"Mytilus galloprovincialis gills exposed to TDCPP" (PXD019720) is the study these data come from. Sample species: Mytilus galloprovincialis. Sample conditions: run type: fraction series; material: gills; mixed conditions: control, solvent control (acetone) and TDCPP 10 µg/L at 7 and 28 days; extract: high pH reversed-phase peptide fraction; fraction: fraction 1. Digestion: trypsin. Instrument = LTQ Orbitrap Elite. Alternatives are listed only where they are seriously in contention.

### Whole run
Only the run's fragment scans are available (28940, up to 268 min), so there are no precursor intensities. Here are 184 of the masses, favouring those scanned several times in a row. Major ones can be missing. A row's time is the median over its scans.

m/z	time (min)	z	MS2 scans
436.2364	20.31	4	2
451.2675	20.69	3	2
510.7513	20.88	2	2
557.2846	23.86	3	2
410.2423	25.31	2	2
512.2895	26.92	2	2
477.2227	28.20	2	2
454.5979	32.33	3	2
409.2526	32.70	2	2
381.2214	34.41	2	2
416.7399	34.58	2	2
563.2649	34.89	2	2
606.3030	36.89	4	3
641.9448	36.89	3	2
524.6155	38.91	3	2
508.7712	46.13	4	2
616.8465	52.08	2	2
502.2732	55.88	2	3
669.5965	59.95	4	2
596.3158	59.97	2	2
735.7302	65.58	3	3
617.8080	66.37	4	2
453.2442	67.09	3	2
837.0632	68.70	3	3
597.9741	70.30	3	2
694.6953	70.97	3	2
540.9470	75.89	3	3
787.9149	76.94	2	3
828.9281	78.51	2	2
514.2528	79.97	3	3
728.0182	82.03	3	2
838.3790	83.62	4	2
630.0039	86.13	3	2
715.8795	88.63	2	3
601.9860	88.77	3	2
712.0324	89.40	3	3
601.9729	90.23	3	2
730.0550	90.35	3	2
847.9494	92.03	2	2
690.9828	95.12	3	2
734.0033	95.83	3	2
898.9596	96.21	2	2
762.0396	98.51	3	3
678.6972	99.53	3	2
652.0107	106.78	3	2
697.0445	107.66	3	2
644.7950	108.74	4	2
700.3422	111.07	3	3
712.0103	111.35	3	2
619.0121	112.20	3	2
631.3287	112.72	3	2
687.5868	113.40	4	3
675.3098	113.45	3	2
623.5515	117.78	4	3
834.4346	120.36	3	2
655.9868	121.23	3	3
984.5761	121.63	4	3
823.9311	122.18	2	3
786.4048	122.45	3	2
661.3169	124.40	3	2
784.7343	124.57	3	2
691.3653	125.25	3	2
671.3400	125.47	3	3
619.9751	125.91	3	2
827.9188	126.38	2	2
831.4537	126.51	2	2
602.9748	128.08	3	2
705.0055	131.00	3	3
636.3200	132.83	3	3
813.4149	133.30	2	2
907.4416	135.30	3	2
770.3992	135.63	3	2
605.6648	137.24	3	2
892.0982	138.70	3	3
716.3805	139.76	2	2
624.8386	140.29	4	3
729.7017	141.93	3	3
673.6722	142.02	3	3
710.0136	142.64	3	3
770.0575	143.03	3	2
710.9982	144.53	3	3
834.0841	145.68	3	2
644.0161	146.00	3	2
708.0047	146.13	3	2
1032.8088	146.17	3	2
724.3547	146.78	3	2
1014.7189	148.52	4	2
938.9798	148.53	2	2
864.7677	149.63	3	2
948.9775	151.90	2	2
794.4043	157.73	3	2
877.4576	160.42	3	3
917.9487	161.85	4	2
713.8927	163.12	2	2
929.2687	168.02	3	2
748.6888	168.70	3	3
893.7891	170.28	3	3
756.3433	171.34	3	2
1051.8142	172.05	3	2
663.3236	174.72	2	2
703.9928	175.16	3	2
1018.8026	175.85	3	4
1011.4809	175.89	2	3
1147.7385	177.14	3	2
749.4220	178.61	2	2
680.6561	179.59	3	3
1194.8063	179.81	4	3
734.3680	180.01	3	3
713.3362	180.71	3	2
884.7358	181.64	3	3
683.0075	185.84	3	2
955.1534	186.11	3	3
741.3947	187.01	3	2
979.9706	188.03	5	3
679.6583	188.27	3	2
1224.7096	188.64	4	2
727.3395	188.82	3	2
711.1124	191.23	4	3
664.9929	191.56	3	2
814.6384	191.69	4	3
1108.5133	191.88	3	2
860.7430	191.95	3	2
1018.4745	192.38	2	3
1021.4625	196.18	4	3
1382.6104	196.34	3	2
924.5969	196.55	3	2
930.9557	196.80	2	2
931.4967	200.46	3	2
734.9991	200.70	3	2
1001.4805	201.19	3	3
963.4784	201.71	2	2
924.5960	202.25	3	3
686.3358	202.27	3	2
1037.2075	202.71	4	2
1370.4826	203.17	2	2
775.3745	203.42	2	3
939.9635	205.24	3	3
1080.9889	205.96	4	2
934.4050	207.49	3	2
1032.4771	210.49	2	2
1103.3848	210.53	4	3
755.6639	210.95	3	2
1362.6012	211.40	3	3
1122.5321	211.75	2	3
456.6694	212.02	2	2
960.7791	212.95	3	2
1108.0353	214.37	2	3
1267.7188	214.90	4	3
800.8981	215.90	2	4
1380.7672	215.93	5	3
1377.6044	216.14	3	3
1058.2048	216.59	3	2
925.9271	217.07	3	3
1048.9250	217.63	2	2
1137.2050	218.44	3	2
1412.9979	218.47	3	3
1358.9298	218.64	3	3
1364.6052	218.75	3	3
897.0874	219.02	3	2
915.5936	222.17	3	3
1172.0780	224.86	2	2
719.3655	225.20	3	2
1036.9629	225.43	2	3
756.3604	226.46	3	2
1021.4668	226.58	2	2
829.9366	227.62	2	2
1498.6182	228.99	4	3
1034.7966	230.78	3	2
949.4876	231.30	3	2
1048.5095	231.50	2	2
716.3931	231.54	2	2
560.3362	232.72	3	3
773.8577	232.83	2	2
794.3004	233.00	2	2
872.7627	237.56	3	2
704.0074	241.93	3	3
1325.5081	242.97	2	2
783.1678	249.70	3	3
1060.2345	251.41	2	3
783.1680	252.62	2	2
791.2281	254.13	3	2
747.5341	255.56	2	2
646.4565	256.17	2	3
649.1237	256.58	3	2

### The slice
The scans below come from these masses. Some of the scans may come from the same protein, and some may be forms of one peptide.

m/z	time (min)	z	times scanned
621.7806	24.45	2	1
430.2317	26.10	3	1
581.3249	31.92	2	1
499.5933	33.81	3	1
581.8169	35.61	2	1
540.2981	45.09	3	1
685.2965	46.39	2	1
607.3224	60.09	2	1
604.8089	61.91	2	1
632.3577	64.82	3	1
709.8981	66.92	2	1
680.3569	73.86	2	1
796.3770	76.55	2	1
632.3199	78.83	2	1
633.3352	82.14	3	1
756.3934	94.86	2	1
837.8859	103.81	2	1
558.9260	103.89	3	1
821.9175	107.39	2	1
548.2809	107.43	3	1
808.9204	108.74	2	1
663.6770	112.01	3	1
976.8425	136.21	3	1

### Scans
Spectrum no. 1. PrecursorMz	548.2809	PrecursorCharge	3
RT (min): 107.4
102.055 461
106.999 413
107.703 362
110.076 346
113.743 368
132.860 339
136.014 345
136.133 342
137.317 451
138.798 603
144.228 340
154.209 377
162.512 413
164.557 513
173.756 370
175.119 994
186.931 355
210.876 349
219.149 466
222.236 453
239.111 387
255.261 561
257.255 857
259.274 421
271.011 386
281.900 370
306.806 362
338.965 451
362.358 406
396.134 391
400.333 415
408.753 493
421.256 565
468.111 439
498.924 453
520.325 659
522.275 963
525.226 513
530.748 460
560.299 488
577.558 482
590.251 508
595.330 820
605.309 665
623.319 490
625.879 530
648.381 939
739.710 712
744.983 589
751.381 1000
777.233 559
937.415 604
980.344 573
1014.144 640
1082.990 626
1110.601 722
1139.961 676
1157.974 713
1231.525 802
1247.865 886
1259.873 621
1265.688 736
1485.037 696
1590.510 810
Candidate sequences:
1. (+229.16)-EYTAGEDQVFVR, 99%
From: ubiquitinyl hydrolase 1 (MGAL_10B029267, A0A8B6GNA6)
Matched peaks:
102.055: E immonium
175.119: y1
421.256: y3
520.325: y4
522.275: b2
595.330: a3
605.309: b3-H2O
623.319: b3
648.381: y5
751.381: b5

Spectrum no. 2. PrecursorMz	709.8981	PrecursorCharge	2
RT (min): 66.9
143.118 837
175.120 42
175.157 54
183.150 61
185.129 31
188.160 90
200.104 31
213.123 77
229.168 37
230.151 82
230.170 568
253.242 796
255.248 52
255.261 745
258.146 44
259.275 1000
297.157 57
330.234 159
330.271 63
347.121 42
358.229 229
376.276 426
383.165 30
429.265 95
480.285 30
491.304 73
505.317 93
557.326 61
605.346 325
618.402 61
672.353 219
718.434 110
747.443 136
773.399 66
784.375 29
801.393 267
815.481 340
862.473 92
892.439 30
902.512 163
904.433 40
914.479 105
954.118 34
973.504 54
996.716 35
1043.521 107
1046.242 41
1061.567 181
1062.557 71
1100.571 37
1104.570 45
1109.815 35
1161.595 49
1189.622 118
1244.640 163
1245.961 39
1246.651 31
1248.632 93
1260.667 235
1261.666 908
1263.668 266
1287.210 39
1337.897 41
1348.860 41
Candidate sequences:
1. (+229.16)-QAQDEIEK(+229.16), 99%
From: Dynein regulatory complex protein 9 (MGAL_10B002165, A0A8B6BYY8)
Matched peaks:
230.170: tag ion
330.234: a1
358.229: b1
376.276: y1
429.265: b2
505.317: y2
557.326: b3
618.402: y3
672.353: b4
747.443: y4
773.399: a5
784.375: b5-NH3
801.393: b5
862.473: y5
914.479: b6
973.504: y6-NH3
1043.521: b7
1061.567: y7

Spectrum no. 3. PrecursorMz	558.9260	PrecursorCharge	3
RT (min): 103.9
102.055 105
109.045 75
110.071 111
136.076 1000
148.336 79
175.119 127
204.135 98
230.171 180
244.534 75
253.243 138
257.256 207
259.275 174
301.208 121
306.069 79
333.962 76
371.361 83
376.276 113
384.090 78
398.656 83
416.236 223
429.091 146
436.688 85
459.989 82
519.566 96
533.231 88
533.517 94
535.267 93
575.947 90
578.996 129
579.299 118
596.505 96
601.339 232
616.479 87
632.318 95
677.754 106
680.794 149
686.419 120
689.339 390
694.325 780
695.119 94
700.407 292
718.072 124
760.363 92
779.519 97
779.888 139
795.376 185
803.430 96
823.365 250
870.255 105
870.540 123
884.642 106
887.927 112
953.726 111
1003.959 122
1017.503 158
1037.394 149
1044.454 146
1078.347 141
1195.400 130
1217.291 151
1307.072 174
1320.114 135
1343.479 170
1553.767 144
Candidate sequences:
1. (+229.16)-ADYDEYGPSIC(+57.02)R, 99%
From: Actin-related protein 3 (MGAL_10B075823, A0A8B6HDJ4)
Matched peaks:
102.055: E immonium
136.076: Y immonium
175.119: y1
230.171: tag ion
301.208: b1
416.236: b2
535.267: y4
579.299: b3
632.318: y5
689.339: y6
694.325: b4
795.376: a5
823.365: b5

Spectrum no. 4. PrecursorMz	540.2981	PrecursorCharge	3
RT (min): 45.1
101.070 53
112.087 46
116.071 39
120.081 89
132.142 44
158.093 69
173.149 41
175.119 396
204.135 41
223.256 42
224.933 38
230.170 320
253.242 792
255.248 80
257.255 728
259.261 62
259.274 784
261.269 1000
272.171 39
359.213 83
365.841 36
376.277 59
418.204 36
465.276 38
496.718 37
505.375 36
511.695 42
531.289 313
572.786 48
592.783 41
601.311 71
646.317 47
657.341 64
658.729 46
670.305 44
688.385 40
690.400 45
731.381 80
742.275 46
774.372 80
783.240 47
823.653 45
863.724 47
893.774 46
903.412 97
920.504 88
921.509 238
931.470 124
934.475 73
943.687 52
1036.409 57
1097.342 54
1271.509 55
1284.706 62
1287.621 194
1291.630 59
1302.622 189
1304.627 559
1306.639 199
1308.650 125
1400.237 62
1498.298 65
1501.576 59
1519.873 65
Candidate sequences:
1. (+229.16)-EK(+229.16)EQDLQDR, 90%
From: Dynein regulatory complex protein 9 (MGAL_10B002165, A0A8B6BYY8)
Matched peaks:
101.070: Q immonium
112.087: R-NH3 immonium
158.093: y1-NH3
175.119: y1
230.170: tag ion
359.213: b1
418.204: y3
531.289: y4
646.317: y5
774.372: y6
903.412: y7

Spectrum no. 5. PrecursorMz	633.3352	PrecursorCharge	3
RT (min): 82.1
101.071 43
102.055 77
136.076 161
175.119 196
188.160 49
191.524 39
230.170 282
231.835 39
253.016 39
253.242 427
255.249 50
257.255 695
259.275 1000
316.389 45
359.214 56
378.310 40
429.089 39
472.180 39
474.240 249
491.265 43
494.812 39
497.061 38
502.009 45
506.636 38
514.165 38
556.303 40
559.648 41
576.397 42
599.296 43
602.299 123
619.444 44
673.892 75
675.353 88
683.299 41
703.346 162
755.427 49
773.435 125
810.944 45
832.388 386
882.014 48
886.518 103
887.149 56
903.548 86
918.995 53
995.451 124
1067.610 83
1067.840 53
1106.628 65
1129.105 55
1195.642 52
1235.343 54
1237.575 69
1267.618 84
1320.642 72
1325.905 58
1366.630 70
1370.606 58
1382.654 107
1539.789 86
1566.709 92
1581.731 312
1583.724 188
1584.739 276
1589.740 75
Candidate sequences:
1. (+229.16)-EDQTEYLEEK(+229.16)R, 99%
From: Heat shock protein 90 (hsp90-2, C0Z203)
Matched peaks:
101.071: Q immonium
102.055: E immonium
136.076: Y immonium
175.119: y1
230.170: tag ion
359.214: b1
474.240: b2
602.299: b3
675.353: a4
703.346: b4
773.435: y4-NH3
832.388: b5
886.518: y5-NH3
903.548: y5
995.451: b6
1195.642: y7
1237.575: b8
1366.630: b9
1539.789: y10

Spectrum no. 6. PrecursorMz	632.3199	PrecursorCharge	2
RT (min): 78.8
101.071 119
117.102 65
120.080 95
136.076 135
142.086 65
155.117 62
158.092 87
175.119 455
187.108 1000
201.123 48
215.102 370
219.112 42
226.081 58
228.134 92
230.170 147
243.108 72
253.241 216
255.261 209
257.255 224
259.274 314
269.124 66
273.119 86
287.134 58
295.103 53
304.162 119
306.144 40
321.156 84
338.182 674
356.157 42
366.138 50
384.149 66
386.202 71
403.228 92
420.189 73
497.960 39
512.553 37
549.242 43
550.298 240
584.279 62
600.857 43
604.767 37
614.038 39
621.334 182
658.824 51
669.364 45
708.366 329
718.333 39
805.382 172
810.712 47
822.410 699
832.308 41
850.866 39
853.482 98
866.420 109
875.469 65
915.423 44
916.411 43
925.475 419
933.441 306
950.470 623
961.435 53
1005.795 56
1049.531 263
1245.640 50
Candidate sequences:
1. DVVQNSAFVER, 99%
From: Heat shock protein 90 (hsp90-2, C0Z203)
Matched peaks:
101.071: Q immonium
120.080: F immonium
158.092: y1-NH3
175.119: y1
187.108: a2
215.102: b2
219.112: internal AF
228.134: internal VQ
243.108: internal QN
273.119: internal NSA
287.134: y2-NH3
304.162: y2
306.144: internal SAF
386.202: y3-NH3
403.228: y3
420.189: internal NSAF
550.298: y4
621.334: y5
708.366: y6
805.382: y7-NH3
822.410: y7
933.441: y8-NH3
950.470: y8
1049.531: y9

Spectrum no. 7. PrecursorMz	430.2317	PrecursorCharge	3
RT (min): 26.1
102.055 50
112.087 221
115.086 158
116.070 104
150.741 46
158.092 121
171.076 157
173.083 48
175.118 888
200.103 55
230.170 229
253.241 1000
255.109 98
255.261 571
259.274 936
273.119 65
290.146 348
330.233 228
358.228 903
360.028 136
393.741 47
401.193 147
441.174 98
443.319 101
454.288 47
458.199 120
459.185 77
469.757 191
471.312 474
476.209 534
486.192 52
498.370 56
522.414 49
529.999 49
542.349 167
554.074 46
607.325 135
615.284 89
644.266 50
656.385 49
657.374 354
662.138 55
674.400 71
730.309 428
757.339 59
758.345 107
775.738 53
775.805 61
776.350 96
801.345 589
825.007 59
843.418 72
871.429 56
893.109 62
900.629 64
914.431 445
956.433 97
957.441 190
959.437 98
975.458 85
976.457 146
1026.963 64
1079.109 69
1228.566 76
Candidate sequences:
1. (+229.16)-QLADRGEDR, 99%
From: EF-hand domain-containing protein (MGAL_10B074860, A0A8B6GHU1)
Matched peaks:
102.055: E immonium
112.087: R-NH3 immonium
158.092: y1-NH3
175.118: y1
230.170: tag ion
273.119: y2-NH3
290.146: y2
330.233: a1
358.228: b1
443.319: a2
454.288: b2-NH3
458.199: y4-H2O
459.185: y4-NH3
471.312: b2
476.209: y4
542.349: b3
615.284: y5-NH3
657.374: b4
730.309: y6-NH3
801.345: y7-NH3
914.431: y8-NH3

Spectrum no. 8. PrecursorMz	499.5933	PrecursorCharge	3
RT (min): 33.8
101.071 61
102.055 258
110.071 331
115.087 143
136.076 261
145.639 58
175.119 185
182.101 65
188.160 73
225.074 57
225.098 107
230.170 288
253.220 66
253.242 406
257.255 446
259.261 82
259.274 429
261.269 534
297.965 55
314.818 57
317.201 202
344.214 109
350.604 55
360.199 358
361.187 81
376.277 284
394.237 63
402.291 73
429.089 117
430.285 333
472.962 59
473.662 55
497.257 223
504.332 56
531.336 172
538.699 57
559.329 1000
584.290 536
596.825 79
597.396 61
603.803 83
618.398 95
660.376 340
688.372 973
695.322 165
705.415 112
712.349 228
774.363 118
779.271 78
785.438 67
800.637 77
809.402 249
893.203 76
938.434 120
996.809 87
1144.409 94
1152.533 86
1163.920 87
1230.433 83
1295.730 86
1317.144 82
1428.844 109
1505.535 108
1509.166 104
Candidate sequences:
1. (+229.16)-SLEEPQSHANR, 99%
From: Heat shock protein 90 (hsp90-2, C0Z203)
Matched peaks:
101.071: Q immonium
102.055: E immonium
110.071: H immonium
175.119: y1
225.098: internal SH
230.170: tag ion
317.201: b1
360.199: y3
402.291: a2
430.285: b2
497.257: y4
531.336: a3
559.329: b3
584.290: y5
660.376: a4
688.372: b4
695.322: y6-NH3
712.349: y6
809.402: y7
938.434: y8

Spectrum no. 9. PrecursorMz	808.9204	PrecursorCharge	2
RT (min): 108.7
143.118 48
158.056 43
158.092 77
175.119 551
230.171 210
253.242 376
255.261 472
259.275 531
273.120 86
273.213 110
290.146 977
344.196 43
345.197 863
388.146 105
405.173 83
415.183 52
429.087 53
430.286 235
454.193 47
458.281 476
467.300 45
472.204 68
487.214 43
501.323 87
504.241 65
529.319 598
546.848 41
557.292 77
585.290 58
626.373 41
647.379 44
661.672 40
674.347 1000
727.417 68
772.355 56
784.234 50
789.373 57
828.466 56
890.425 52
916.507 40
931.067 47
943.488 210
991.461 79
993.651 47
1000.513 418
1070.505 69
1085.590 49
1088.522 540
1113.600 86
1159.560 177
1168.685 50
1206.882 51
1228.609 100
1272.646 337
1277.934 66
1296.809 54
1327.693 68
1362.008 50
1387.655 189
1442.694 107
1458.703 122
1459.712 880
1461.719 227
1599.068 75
Candidate sequences:
1. (+229.16)-DIAPTTDGIVDDR, 99%
From: Uncharacterized protein (MGAL_10B068436, A0A8B6HIH3)
Matched peaks:
158.092: y1-NH3
175.119: y1
230.171: tag ion
273.120: y2-NH3
290.146: y2
345.197: b1
388.146: y3-NH3
405.173: y3
415.183: internal PTTD
430.286: a2
458.281: b2
472.204: internal PTTDG
487.214: y4-NH3
501.323: a3
504.241: y4
529.319: b3
585.290: internal PTTDGI
626.373: b4
674.347: y6
727.417: b5
789.373: y7
828.466: b6
890.425: y8
943.488: b7
991.461: y9
1000.513: b8
1070.505: y10-H2O
1088.522: y10
1113.600: b9
1159.560: y11
1272.646: y12
1327.693: b11

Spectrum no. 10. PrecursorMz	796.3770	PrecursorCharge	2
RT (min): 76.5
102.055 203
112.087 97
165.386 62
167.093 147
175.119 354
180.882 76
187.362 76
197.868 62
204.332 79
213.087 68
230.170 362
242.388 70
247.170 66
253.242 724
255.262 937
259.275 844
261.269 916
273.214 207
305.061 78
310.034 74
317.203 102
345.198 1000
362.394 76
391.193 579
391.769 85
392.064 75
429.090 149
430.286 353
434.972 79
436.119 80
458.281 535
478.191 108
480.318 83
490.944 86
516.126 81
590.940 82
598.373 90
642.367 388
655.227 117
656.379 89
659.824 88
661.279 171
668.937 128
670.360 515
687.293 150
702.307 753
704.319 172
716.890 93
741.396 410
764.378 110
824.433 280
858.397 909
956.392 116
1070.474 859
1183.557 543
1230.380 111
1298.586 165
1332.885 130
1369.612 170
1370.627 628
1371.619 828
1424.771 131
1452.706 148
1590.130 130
Candidate sequences:
1. (+229.16)-DLPDAM(+15.99)PTDSER, 99%
From: EF-hand domain-containing protein (MGAL_10B074860, A0A8B6GHU1)
Matched peaks:
102.055: E immonium
112.087: R-NH3 immonium
175.119: y1
230.170: tag ion
317.203: a1
345.198: b1
391.193: y3
430.286: a2
458.281: b2
642.367: a4
670.360: b4
687.293: y6-NH3
704.319: y6
741.396: b5
764.378: precursor-CH4SO 2+
824.433: b6-CH4SO
858.397: y8-CH4SO
1070.474: y10-CH4SO
1183.557: b9-H2O

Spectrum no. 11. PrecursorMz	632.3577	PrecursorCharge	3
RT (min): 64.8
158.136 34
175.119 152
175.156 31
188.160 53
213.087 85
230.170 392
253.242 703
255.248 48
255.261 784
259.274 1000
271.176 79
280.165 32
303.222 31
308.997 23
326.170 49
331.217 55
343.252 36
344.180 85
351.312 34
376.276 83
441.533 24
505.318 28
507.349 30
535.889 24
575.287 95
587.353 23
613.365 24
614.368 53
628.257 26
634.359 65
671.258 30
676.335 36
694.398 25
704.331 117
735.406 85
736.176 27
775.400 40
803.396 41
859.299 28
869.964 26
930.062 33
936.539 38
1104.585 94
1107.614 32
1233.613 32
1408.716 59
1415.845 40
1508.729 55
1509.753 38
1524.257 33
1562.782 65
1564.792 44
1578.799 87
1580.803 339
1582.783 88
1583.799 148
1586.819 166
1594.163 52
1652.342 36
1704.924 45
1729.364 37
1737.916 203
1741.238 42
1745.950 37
Candidate sequences:
1. (+229.16)-TEDEVK(+229.16)TEEK(+229.16), 90%
From: Nucleolin (MGAL_10B010794, A0A8B6CDF0)
Matched peaks:
230.170: tag ion
303.222: a1
331.217: b1
376.276: y1
505.318: y2
575.287: b3
634.359: y3
676.335: a4
704.331: b4
735.406: y4
775.400: a5
803.396: b5

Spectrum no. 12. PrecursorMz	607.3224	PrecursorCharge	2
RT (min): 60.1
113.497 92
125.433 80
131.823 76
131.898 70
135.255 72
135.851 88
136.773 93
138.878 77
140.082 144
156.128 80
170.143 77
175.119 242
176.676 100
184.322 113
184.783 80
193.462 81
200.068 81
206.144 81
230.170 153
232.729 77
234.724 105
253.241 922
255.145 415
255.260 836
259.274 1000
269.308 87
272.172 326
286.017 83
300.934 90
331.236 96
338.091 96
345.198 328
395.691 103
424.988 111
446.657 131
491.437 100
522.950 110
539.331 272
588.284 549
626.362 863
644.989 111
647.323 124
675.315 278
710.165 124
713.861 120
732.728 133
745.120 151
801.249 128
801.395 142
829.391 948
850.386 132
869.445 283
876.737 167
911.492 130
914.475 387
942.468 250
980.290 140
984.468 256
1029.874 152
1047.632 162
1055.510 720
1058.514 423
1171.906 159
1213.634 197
Candidate sequences:
1. (+229.16)-DQDSPGIPR, 99%
From: Uncharacterized protein (MGAL_10B034925, A0A8B6FB62)
Matched peaks:
175.119: y1
230.170: tag ion
255.145: y2-NH3
272.172: y2
345.198: b1
539.331: y5
588.284: b3
626.362: y6
647.323: a4
675.315: b4
801.395: a6
829.391: b6
869.445: y8
914.475: a7
942.468: b7
1213.634: precursor

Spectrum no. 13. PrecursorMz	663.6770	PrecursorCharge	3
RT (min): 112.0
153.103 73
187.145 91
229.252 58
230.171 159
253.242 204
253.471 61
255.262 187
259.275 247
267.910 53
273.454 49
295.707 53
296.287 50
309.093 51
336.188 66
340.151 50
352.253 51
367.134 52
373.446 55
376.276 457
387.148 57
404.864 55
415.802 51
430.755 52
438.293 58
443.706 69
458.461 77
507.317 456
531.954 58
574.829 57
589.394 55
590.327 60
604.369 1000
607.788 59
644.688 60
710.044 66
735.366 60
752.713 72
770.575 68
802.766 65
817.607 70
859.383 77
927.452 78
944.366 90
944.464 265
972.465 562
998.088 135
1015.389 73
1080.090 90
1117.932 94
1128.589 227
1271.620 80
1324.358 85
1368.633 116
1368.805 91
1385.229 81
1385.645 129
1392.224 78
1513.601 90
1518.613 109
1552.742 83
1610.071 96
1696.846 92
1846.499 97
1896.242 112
Candidate sequences:
1. LTDEIRDEIANDPMK(+229.16), 70%
From: EF-hand domain-containing protein (MGAL_10B074860, A0A8B6GHU1), if the peptide is right
Matched peaks:
187.145: a2
230.171: tag ion
376.276: y1
507.317: y2
604.369: y3
944.464: a8
972.465: b8
1128.589: y8-H2O
1368.633: b12-NH3
1385.645: b12

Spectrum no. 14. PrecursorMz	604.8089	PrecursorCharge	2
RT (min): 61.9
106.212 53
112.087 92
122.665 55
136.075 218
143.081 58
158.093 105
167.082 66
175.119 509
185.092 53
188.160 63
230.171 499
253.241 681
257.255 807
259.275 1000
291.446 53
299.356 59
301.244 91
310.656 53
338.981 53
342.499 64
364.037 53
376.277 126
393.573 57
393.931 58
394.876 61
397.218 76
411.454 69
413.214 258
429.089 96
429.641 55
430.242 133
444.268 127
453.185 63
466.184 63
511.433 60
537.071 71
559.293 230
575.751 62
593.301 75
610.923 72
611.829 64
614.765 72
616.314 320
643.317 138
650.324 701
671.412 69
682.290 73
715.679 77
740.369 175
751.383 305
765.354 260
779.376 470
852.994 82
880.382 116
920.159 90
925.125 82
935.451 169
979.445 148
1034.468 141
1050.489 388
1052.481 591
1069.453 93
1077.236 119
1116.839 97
Candidate sequences:
1. (+229.16)-VDDGYPSAR, 99%
From: Uncharacterized protein (MGAL_10B068436, A0A8B6HIH3)
Matched peaks:
112.087: R-NH3 immonium
136.075: Y immonium
158.093: y1-NH3
175.119: y1
230.171: tag ion
301.244: a1
413.214: y4-NH3
430.242: y4
444.268: b2
559.293: b3
593.301: y5
616.314: b4
650.324: y6
751.383: a5
765.354: y7
779.376: b5
880.382: y8

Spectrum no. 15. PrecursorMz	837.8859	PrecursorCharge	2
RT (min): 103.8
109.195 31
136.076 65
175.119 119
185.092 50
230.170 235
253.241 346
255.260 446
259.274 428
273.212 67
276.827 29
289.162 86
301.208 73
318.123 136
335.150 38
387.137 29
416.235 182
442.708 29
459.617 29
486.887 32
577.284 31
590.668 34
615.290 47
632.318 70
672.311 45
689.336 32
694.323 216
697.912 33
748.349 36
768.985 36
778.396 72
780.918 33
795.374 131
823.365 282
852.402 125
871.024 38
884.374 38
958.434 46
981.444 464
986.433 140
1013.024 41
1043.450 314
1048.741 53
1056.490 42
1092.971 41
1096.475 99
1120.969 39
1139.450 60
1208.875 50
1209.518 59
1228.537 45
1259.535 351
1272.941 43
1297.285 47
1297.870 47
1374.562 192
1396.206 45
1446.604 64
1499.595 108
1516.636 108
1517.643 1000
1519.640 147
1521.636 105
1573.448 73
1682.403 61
Same neutral mass as scan 3, in a different charge state and at about the same time. Shared peaks include that scan's b1, b2, b4, b5, y1, y5 and y6.
Candidate sequences:
1. (+229.16)-ADYDEYGPSIC(+57.02)R, 99%
From: Actin-related protein 3 (MGAL_10B075823, A0A8B6HDJ4)
Matched peaks:
136.076: Y immonium
175.119: y1
185.092: internal PS
230.170: tag ion
273.212: a1
301.208: b1
318.123: y2-NH3
335.150: y2
416.235: b2
615.290: y5-NH3
632.318: y5
672.311: y6-NH3
689.336: y6
694.323: b4
795.374: a5
823.365: b5
852.402: y7
958.434: a6
981.444: y8
986.433: b6
1043.450: b7
1096.475: y9
1209.518: b9-H2O
1259.535: y10
1374.562: y11

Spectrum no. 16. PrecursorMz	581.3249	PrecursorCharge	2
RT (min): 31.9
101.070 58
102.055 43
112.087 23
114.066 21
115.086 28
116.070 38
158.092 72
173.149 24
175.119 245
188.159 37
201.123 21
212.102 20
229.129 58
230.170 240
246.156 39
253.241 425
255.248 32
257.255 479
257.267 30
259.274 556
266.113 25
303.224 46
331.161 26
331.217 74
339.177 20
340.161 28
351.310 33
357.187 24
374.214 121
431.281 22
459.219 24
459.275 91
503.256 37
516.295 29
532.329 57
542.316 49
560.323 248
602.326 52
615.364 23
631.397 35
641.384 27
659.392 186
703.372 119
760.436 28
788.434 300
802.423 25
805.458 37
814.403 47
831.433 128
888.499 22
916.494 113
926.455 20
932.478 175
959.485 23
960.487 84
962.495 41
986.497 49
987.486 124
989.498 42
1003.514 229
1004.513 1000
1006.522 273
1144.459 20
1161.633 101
Candidate sequences:
1. (+229.16)-TQTVEQAR, 99%
From: a variant or close relative of Flotillin (MGAL_10B054607, A0A8B6BIE8)
Matched peaks:
101.070: Q immonium
102.055: E immonium
112.087: R-NH3 immonium
158.092: y1-NH3
175.119: y1
229.129: y2-NH3
230.170: tag ion
246.156: y2
303.224: a1
331.217: b1
357.187: y3-NH3
374.214: y3
431.281: a2
459.275: b2
503.256: y4
532.329: a3
542.316: b3-H2O
560.323: b3
602.326: y5
631.397: a4
641.384: b4-H2O
659.392: b4
703.372: y6
760.436: a5
788.434: b5
814.403: y7-NH3
831.433: y7
888.499: a6
916.494: b6

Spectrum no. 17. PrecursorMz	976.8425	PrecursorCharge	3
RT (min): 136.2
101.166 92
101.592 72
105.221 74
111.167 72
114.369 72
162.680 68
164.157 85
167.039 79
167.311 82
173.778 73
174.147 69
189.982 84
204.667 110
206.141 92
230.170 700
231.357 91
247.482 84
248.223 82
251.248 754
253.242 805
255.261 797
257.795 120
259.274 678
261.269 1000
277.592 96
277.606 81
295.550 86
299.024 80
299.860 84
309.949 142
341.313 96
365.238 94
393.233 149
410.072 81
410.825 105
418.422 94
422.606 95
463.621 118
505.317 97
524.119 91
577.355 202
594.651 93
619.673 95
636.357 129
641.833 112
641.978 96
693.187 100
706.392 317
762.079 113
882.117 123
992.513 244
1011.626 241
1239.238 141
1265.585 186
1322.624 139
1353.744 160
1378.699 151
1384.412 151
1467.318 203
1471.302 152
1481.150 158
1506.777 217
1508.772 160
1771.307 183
Candidate sequences:
1. (+229.16)-YLAEVTDEDGAEGK(+229.16)QEVMEK(+229.16), 90%
From: 14-3-3 protein epsilon (MGAL_10B065428, A0A8B6HIS2)
Matched peaks:
230.170: tag ion
365.238: a1
393.233: b1
505.317: y2
577.355: b3
636.357: y3
706.392: b4
992.513: y6
1265.585: b9
1322.624: b10

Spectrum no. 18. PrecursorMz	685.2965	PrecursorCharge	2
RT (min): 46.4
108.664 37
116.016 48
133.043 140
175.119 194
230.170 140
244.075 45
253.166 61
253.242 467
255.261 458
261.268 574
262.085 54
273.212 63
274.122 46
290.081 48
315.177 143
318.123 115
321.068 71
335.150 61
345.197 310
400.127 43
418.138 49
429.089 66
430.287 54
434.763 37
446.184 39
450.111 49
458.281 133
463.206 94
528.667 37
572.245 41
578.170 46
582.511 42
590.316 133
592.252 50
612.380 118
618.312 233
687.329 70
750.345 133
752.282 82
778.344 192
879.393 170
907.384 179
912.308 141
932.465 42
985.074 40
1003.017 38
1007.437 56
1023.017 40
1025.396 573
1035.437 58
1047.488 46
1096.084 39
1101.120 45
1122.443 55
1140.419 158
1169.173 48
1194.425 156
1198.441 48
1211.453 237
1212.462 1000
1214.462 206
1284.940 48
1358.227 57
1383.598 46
Candidate sequences:
1. (+229.16)-DIC(+57.02)C(+57.02)EQC(+57.02)R, 99%
From: Uncharacterized protein (MGAL_10B071617, A0A8B6BS24)
Matched peaks:
133.043: C(cam) immonium
175.119: y1
230.170: tag ion
318.123: y2-NH3
335.150: y2
345.197: b1
400.127: internal C(+57.02)EQ-H2O
418.138: internal C(+57.02)EQ
430.287: a2
446.184: y3-NH3
450.111: internal C(+57.02)C(+57.02)E
458.281: b2
463.206: y3
578.170: internal C(+57.02)C(+57.02)EQ
590.316: a3
592.252: y4
618.312: b3
750.345: a4
752.282: y5
778.344: b4
879.393: a5
907.384: b5
912.308: y6
1025.396: y7
1035.437: b6

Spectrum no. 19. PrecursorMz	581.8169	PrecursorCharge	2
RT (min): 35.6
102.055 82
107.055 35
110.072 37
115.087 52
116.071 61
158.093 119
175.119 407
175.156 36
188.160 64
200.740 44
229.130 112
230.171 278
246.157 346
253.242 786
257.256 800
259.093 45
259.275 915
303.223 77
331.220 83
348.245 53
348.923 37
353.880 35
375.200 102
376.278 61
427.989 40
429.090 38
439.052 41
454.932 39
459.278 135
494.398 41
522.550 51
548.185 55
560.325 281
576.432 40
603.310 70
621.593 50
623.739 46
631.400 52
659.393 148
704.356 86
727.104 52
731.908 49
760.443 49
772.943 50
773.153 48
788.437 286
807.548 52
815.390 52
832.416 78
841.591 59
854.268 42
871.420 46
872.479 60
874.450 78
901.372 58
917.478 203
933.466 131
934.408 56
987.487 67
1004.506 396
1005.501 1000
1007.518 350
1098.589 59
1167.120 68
Candidate sequences:
1. (+229.16)-TQTVEEAR, 99%
From: Flotillin (MGAL_10B054607, A0A8B6BIE8)
Matched peaks:
102.055: E immonium
158.093: y1-NH3
175.119: y1
229.130: y2-NH3
230.171: tag ion
246.157: y2
303.223: a1
331.220: b1
375.200: y3
459.278: b2
560.325: b3
603.310: y5
631.400: a4
659.393: b4
704.356: y6
760.443: a5
788.437: b5
815.390: y7-NH3
832.416: y7
917.478: b6

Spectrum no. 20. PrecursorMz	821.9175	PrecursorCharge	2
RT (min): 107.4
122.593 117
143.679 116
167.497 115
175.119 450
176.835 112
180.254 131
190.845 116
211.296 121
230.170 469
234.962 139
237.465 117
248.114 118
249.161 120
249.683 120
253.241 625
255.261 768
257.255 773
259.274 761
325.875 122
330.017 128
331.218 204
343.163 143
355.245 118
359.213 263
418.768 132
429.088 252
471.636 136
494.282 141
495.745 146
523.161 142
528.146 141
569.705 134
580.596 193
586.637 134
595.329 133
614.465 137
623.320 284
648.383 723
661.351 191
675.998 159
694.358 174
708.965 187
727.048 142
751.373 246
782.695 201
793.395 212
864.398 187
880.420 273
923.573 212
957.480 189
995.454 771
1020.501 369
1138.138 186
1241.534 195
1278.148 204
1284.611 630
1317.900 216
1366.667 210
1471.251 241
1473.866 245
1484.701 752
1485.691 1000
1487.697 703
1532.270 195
The same neutral mass as scan 1, at another charge and at about the same time. Recurring here: scan 1's b3, b5, y1 and y5.
Candidate sequences:
1. (+229.16)-EYTAGEDQVFVR, 99%
From: ubiquitinyl hydrolase 1 (MGAL_10B029267, A0A8B6GNA6)
Matched peaks:
175.119: y1
230.170: tag ion
331.218: a1
359.213: b1
494.282: a2
595.329: a3
623.320: b3
648.383: y5
694.358: b4
751.373: b5
880.420: b6
995.454: b7
1020.501: y9
1284.611: y11

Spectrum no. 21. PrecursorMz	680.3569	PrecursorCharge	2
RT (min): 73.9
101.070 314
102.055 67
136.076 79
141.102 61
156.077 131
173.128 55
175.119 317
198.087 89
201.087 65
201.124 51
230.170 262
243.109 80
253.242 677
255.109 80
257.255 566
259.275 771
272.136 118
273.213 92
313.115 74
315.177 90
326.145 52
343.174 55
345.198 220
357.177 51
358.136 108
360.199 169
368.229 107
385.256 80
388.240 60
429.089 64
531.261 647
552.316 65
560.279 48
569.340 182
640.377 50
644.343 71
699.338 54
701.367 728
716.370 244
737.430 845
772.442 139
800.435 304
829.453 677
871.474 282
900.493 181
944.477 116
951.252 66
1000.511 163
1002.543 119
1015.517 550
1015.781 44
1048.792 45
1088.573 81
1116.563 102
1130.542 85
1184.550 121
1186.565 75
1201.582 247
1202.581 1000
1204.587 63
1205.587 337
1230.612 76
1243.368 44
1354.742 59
Candidate sequences:
1. (+229.16)-DADIGVAEANR, 99%
From: Flotillin (MGAL_10B054607, A0A8B6BIE8)
Matched peaks:
102.055: E immonium
175.119: y1
230.170: tag ion
272.136: y2-NH3
343.174: y3-NH3
345.198: b1
357.177: internal ADIG
360.199: y3
388.240: a2
531.261: b3
560.279: y5
644.343: b4
699.338: y7-NH3
701.367: b5
716.370: y7
772.442: a6
800.435: b6
829.453: y8
871.474: b7
944.477: y9
1000.511: b8
1015.517: y10

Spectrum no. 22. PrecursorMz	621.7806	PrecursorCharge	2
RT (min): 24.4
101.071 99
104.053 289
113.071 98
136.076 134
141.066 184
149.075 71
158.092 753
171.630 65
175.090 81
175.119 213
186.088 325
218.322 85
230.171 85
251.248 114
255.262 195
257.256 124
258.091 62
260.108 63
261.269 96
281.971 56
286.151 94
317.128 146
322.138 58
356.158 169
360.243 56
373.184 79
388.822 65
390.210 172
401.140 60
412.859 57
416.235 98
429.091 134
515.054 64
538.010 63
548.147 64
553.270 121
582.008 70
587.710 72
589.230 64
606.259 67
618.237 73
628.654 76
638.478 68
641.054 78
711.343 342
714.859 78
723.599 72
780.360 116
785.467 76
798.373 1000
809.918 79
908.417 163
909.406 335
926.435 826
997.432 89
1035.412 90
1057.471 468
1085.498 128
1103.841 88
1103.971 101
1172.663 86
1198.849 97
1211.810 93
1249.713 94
Candidate sequences:
1. NAMQSGTYSQR, 99%
From: NADH dehydrogenase [ubiquinone] iron-sulfur protein 4, mitochondrial (MGAL_10B053330, A0A8B6BM85)
Matched peaks:
101.071: Q immonium
104.053: M immonium
136.076: Y immonium
158.092: a2
175.119: y1
186.088: b2
260.108: internal MQ
286.151: y2-NH3
317.128: b3
322.138: internal GTY
373.184: y3-NH3
390.210: y3
553.270: y4
711.343: y6
780.360: y7-H2O
798.373: y7
908.417: y8-H2O
909.406: y8-NH3
926.435: y8
1057.471: y9

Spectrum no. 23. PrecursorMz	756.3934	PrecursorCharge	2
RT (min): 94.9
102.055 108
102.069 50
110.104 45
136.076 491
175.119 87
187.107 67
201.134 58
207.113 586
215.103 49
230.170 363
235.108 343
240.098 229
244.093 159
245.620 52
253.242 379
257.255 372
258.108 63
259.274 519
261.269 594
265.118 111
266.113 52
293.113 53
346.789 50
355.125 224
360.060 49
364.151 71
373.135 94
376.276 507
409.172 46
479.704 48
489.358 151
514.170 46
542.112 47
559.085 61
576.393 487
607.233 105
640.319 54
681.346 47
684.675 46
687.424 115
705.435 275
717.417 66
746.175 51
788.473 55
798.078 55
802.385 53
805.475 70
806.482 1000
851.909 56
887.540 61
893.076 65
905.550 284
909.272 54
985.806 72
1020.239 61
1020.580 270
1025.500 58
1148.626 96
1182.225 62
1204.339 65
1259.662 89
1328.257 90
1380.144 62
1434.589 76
Candidate sequences:
1. AYEQDVTESLK(+229.16), 99%
From: EF-hand domain-containing protein (MGAL_10B074860, A0A8B6GHU1)
Matched peaks:
102.055: E immonium
136.076: Y immonium
187.107: internal DV-CO
207.113: a2
215.103: internal DV
230.170: tag ion
235.108: b2
240.098: internal EQ-H2O
244.093: internal QD
258.108: internal EQ
265.118: internal YE-CO
293.113: internal YE
355.125: internal EQD-H2O
364.151: b3
373.135: internal EQD
376.276: y1
489.358: y2
576.393: y3
607.233: b5
687.424: y4-H2O
705.435: y4
788.473: y5-H2O
806.482: y5
887.540: y6-H2O
905.550: y6
1020.580: y7
1259.662: y9-H2O

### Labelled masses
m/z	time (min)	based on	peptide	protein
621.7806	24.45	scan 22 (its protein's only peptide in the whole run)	NAMQSGTYSQR	NADH dehydrogenase [ubiquinone] iron-sulfur protein 4, mitochondrial (A0A8B6BM85) (rests on one peptide)
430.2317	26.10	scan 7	(+229.16)-QLADRGEDR	EF-hand domain-containing protein (A0A8B6GHU1)
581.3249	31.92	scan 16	(+229.16)-TQTVEQAR	a variant or close relative of Flotillin (A0A8B6BIE8)
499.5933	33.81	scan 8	(+229.16)-SLEEPQSHANR	hsp90-2
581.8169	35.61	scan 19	(+229.16)-TQTVEEAR	Flotillin (A0A8B6BIE8)
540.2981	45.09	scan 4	(+229.16)-EK(+229.16)EQDLQDR	Dynein regulatory complex protein 9 (A0A8B6BYY8)
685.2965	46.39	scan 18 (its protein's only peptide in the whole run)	(+229.16)-DIC(+57.02)C(+57.02)EQC(+57.02)R	Uncharacterized protein (A0A8B6BS24) (rests on one peptide)
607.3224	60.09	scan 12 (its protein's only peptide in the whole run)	(+229.16)-DQDSPGIPR	Uncharacterized protein (A0A8B6FB62) (rests on one peptide)
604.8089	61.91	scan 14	(+229.16)-VDDGYPSAR	Uncharacterized protein (A0A8B6HIH3)
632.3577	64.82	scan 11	(+229.16)-TEDEVK(+229.16)TEEK(+229.16)	Nucleolin (A0A8B6CDF0)
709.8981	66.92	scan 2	(+229.16)-QAQDEIEK(+229.16)	Dynein regulatory complex protein 9 (A0A8B6BYY8)
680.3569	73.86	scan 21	(+229.16)-DADIGVAEANR	Flotillin (A0A8B6BIE8)
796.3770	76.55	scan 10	(+229.16)-DLPDAM(+15.99)PTDSER	EF-hand domain-containing protein (A0A8B6GHU1)
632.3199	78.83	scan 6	DVVQNSAFVER	hsp90-2
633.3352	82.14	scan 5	(+229.16)-EDQTEYLEEK(+229.16)R	hsp90-2
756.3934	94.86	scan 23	AYEQDVTESLK(+229.16)	EF-hand domain-containing protein (A0A8B6GHU1)
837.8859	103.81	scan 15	(+229.16)-ADYDEYGPSIC(+57.02)R	Actin-related protein 3 (A0A8B6HDJ4)
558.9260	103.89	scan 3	(+229.16)-ADYDEYGPSIC(+57.02)R	Actin-related protein 3 (A0A8B6HDJ4)
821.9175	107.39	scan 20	(+229.16)-EYTAGEDQVFVR	ubiquitinyl hydrolase 1 (A0A8B6GNA6)
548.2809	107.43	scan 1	(+229.16)-EYTAGEDQVFVR	ubiquitinyl hydrolase 1 (A0A8B6GNA6)
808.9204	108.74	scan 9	(+229.16)-DIAPTTDGIVDDR	Uncharacterized protein (A0A8B6HIH3)
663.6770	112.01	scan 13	LTDEIRDEIANDPMK(+229.16) (uncertain)	EF-hand domain-containing protein (A0A8B6GHU1), if the peptide is right
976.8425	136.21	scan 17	(+229.16)-YLAEVTDEDGAEGK(+229.16)QEVMEK(+229.16)	14-3-3 protein epsilon (A0A8B6HIS2)

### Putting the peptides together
- Scans 2 and 4: 2 peptides of Dynein regulatory complex protein 9 (MGAL_10B002165, A0A8B6BYY8). These scans cover residues 194-202 and 248-255 of its 393 residues.
- Scans 5, 6 and 8: 3 peptides of Heat shock protein 90 (hsp90-2, C0Z203). These scans cover residues 189-199, 492-502 and 669-679 of its 722 residues.
- Scans 7, 10 and 23: 3 peptides of EF-hand domain-containing protein (MGAL_10B074860, A0A8B6GHU1). These scans cover residues 16-26, 92-100 and 186-197 of its 558 residues. Scan 13 may belong here too.
- Scans 9 and 14: 2 peptides of Uncharacterized protein (MGAL_10B068436, A0A8B6HIH3). These scans cover residues 1085-1093 and 2188-2200 of its 2667 residues.
- Scans 16, 19 and 21: 3 peptides of Flotillin (MGAL_10B054607, A0A8B6BIE8) or of its close relatives.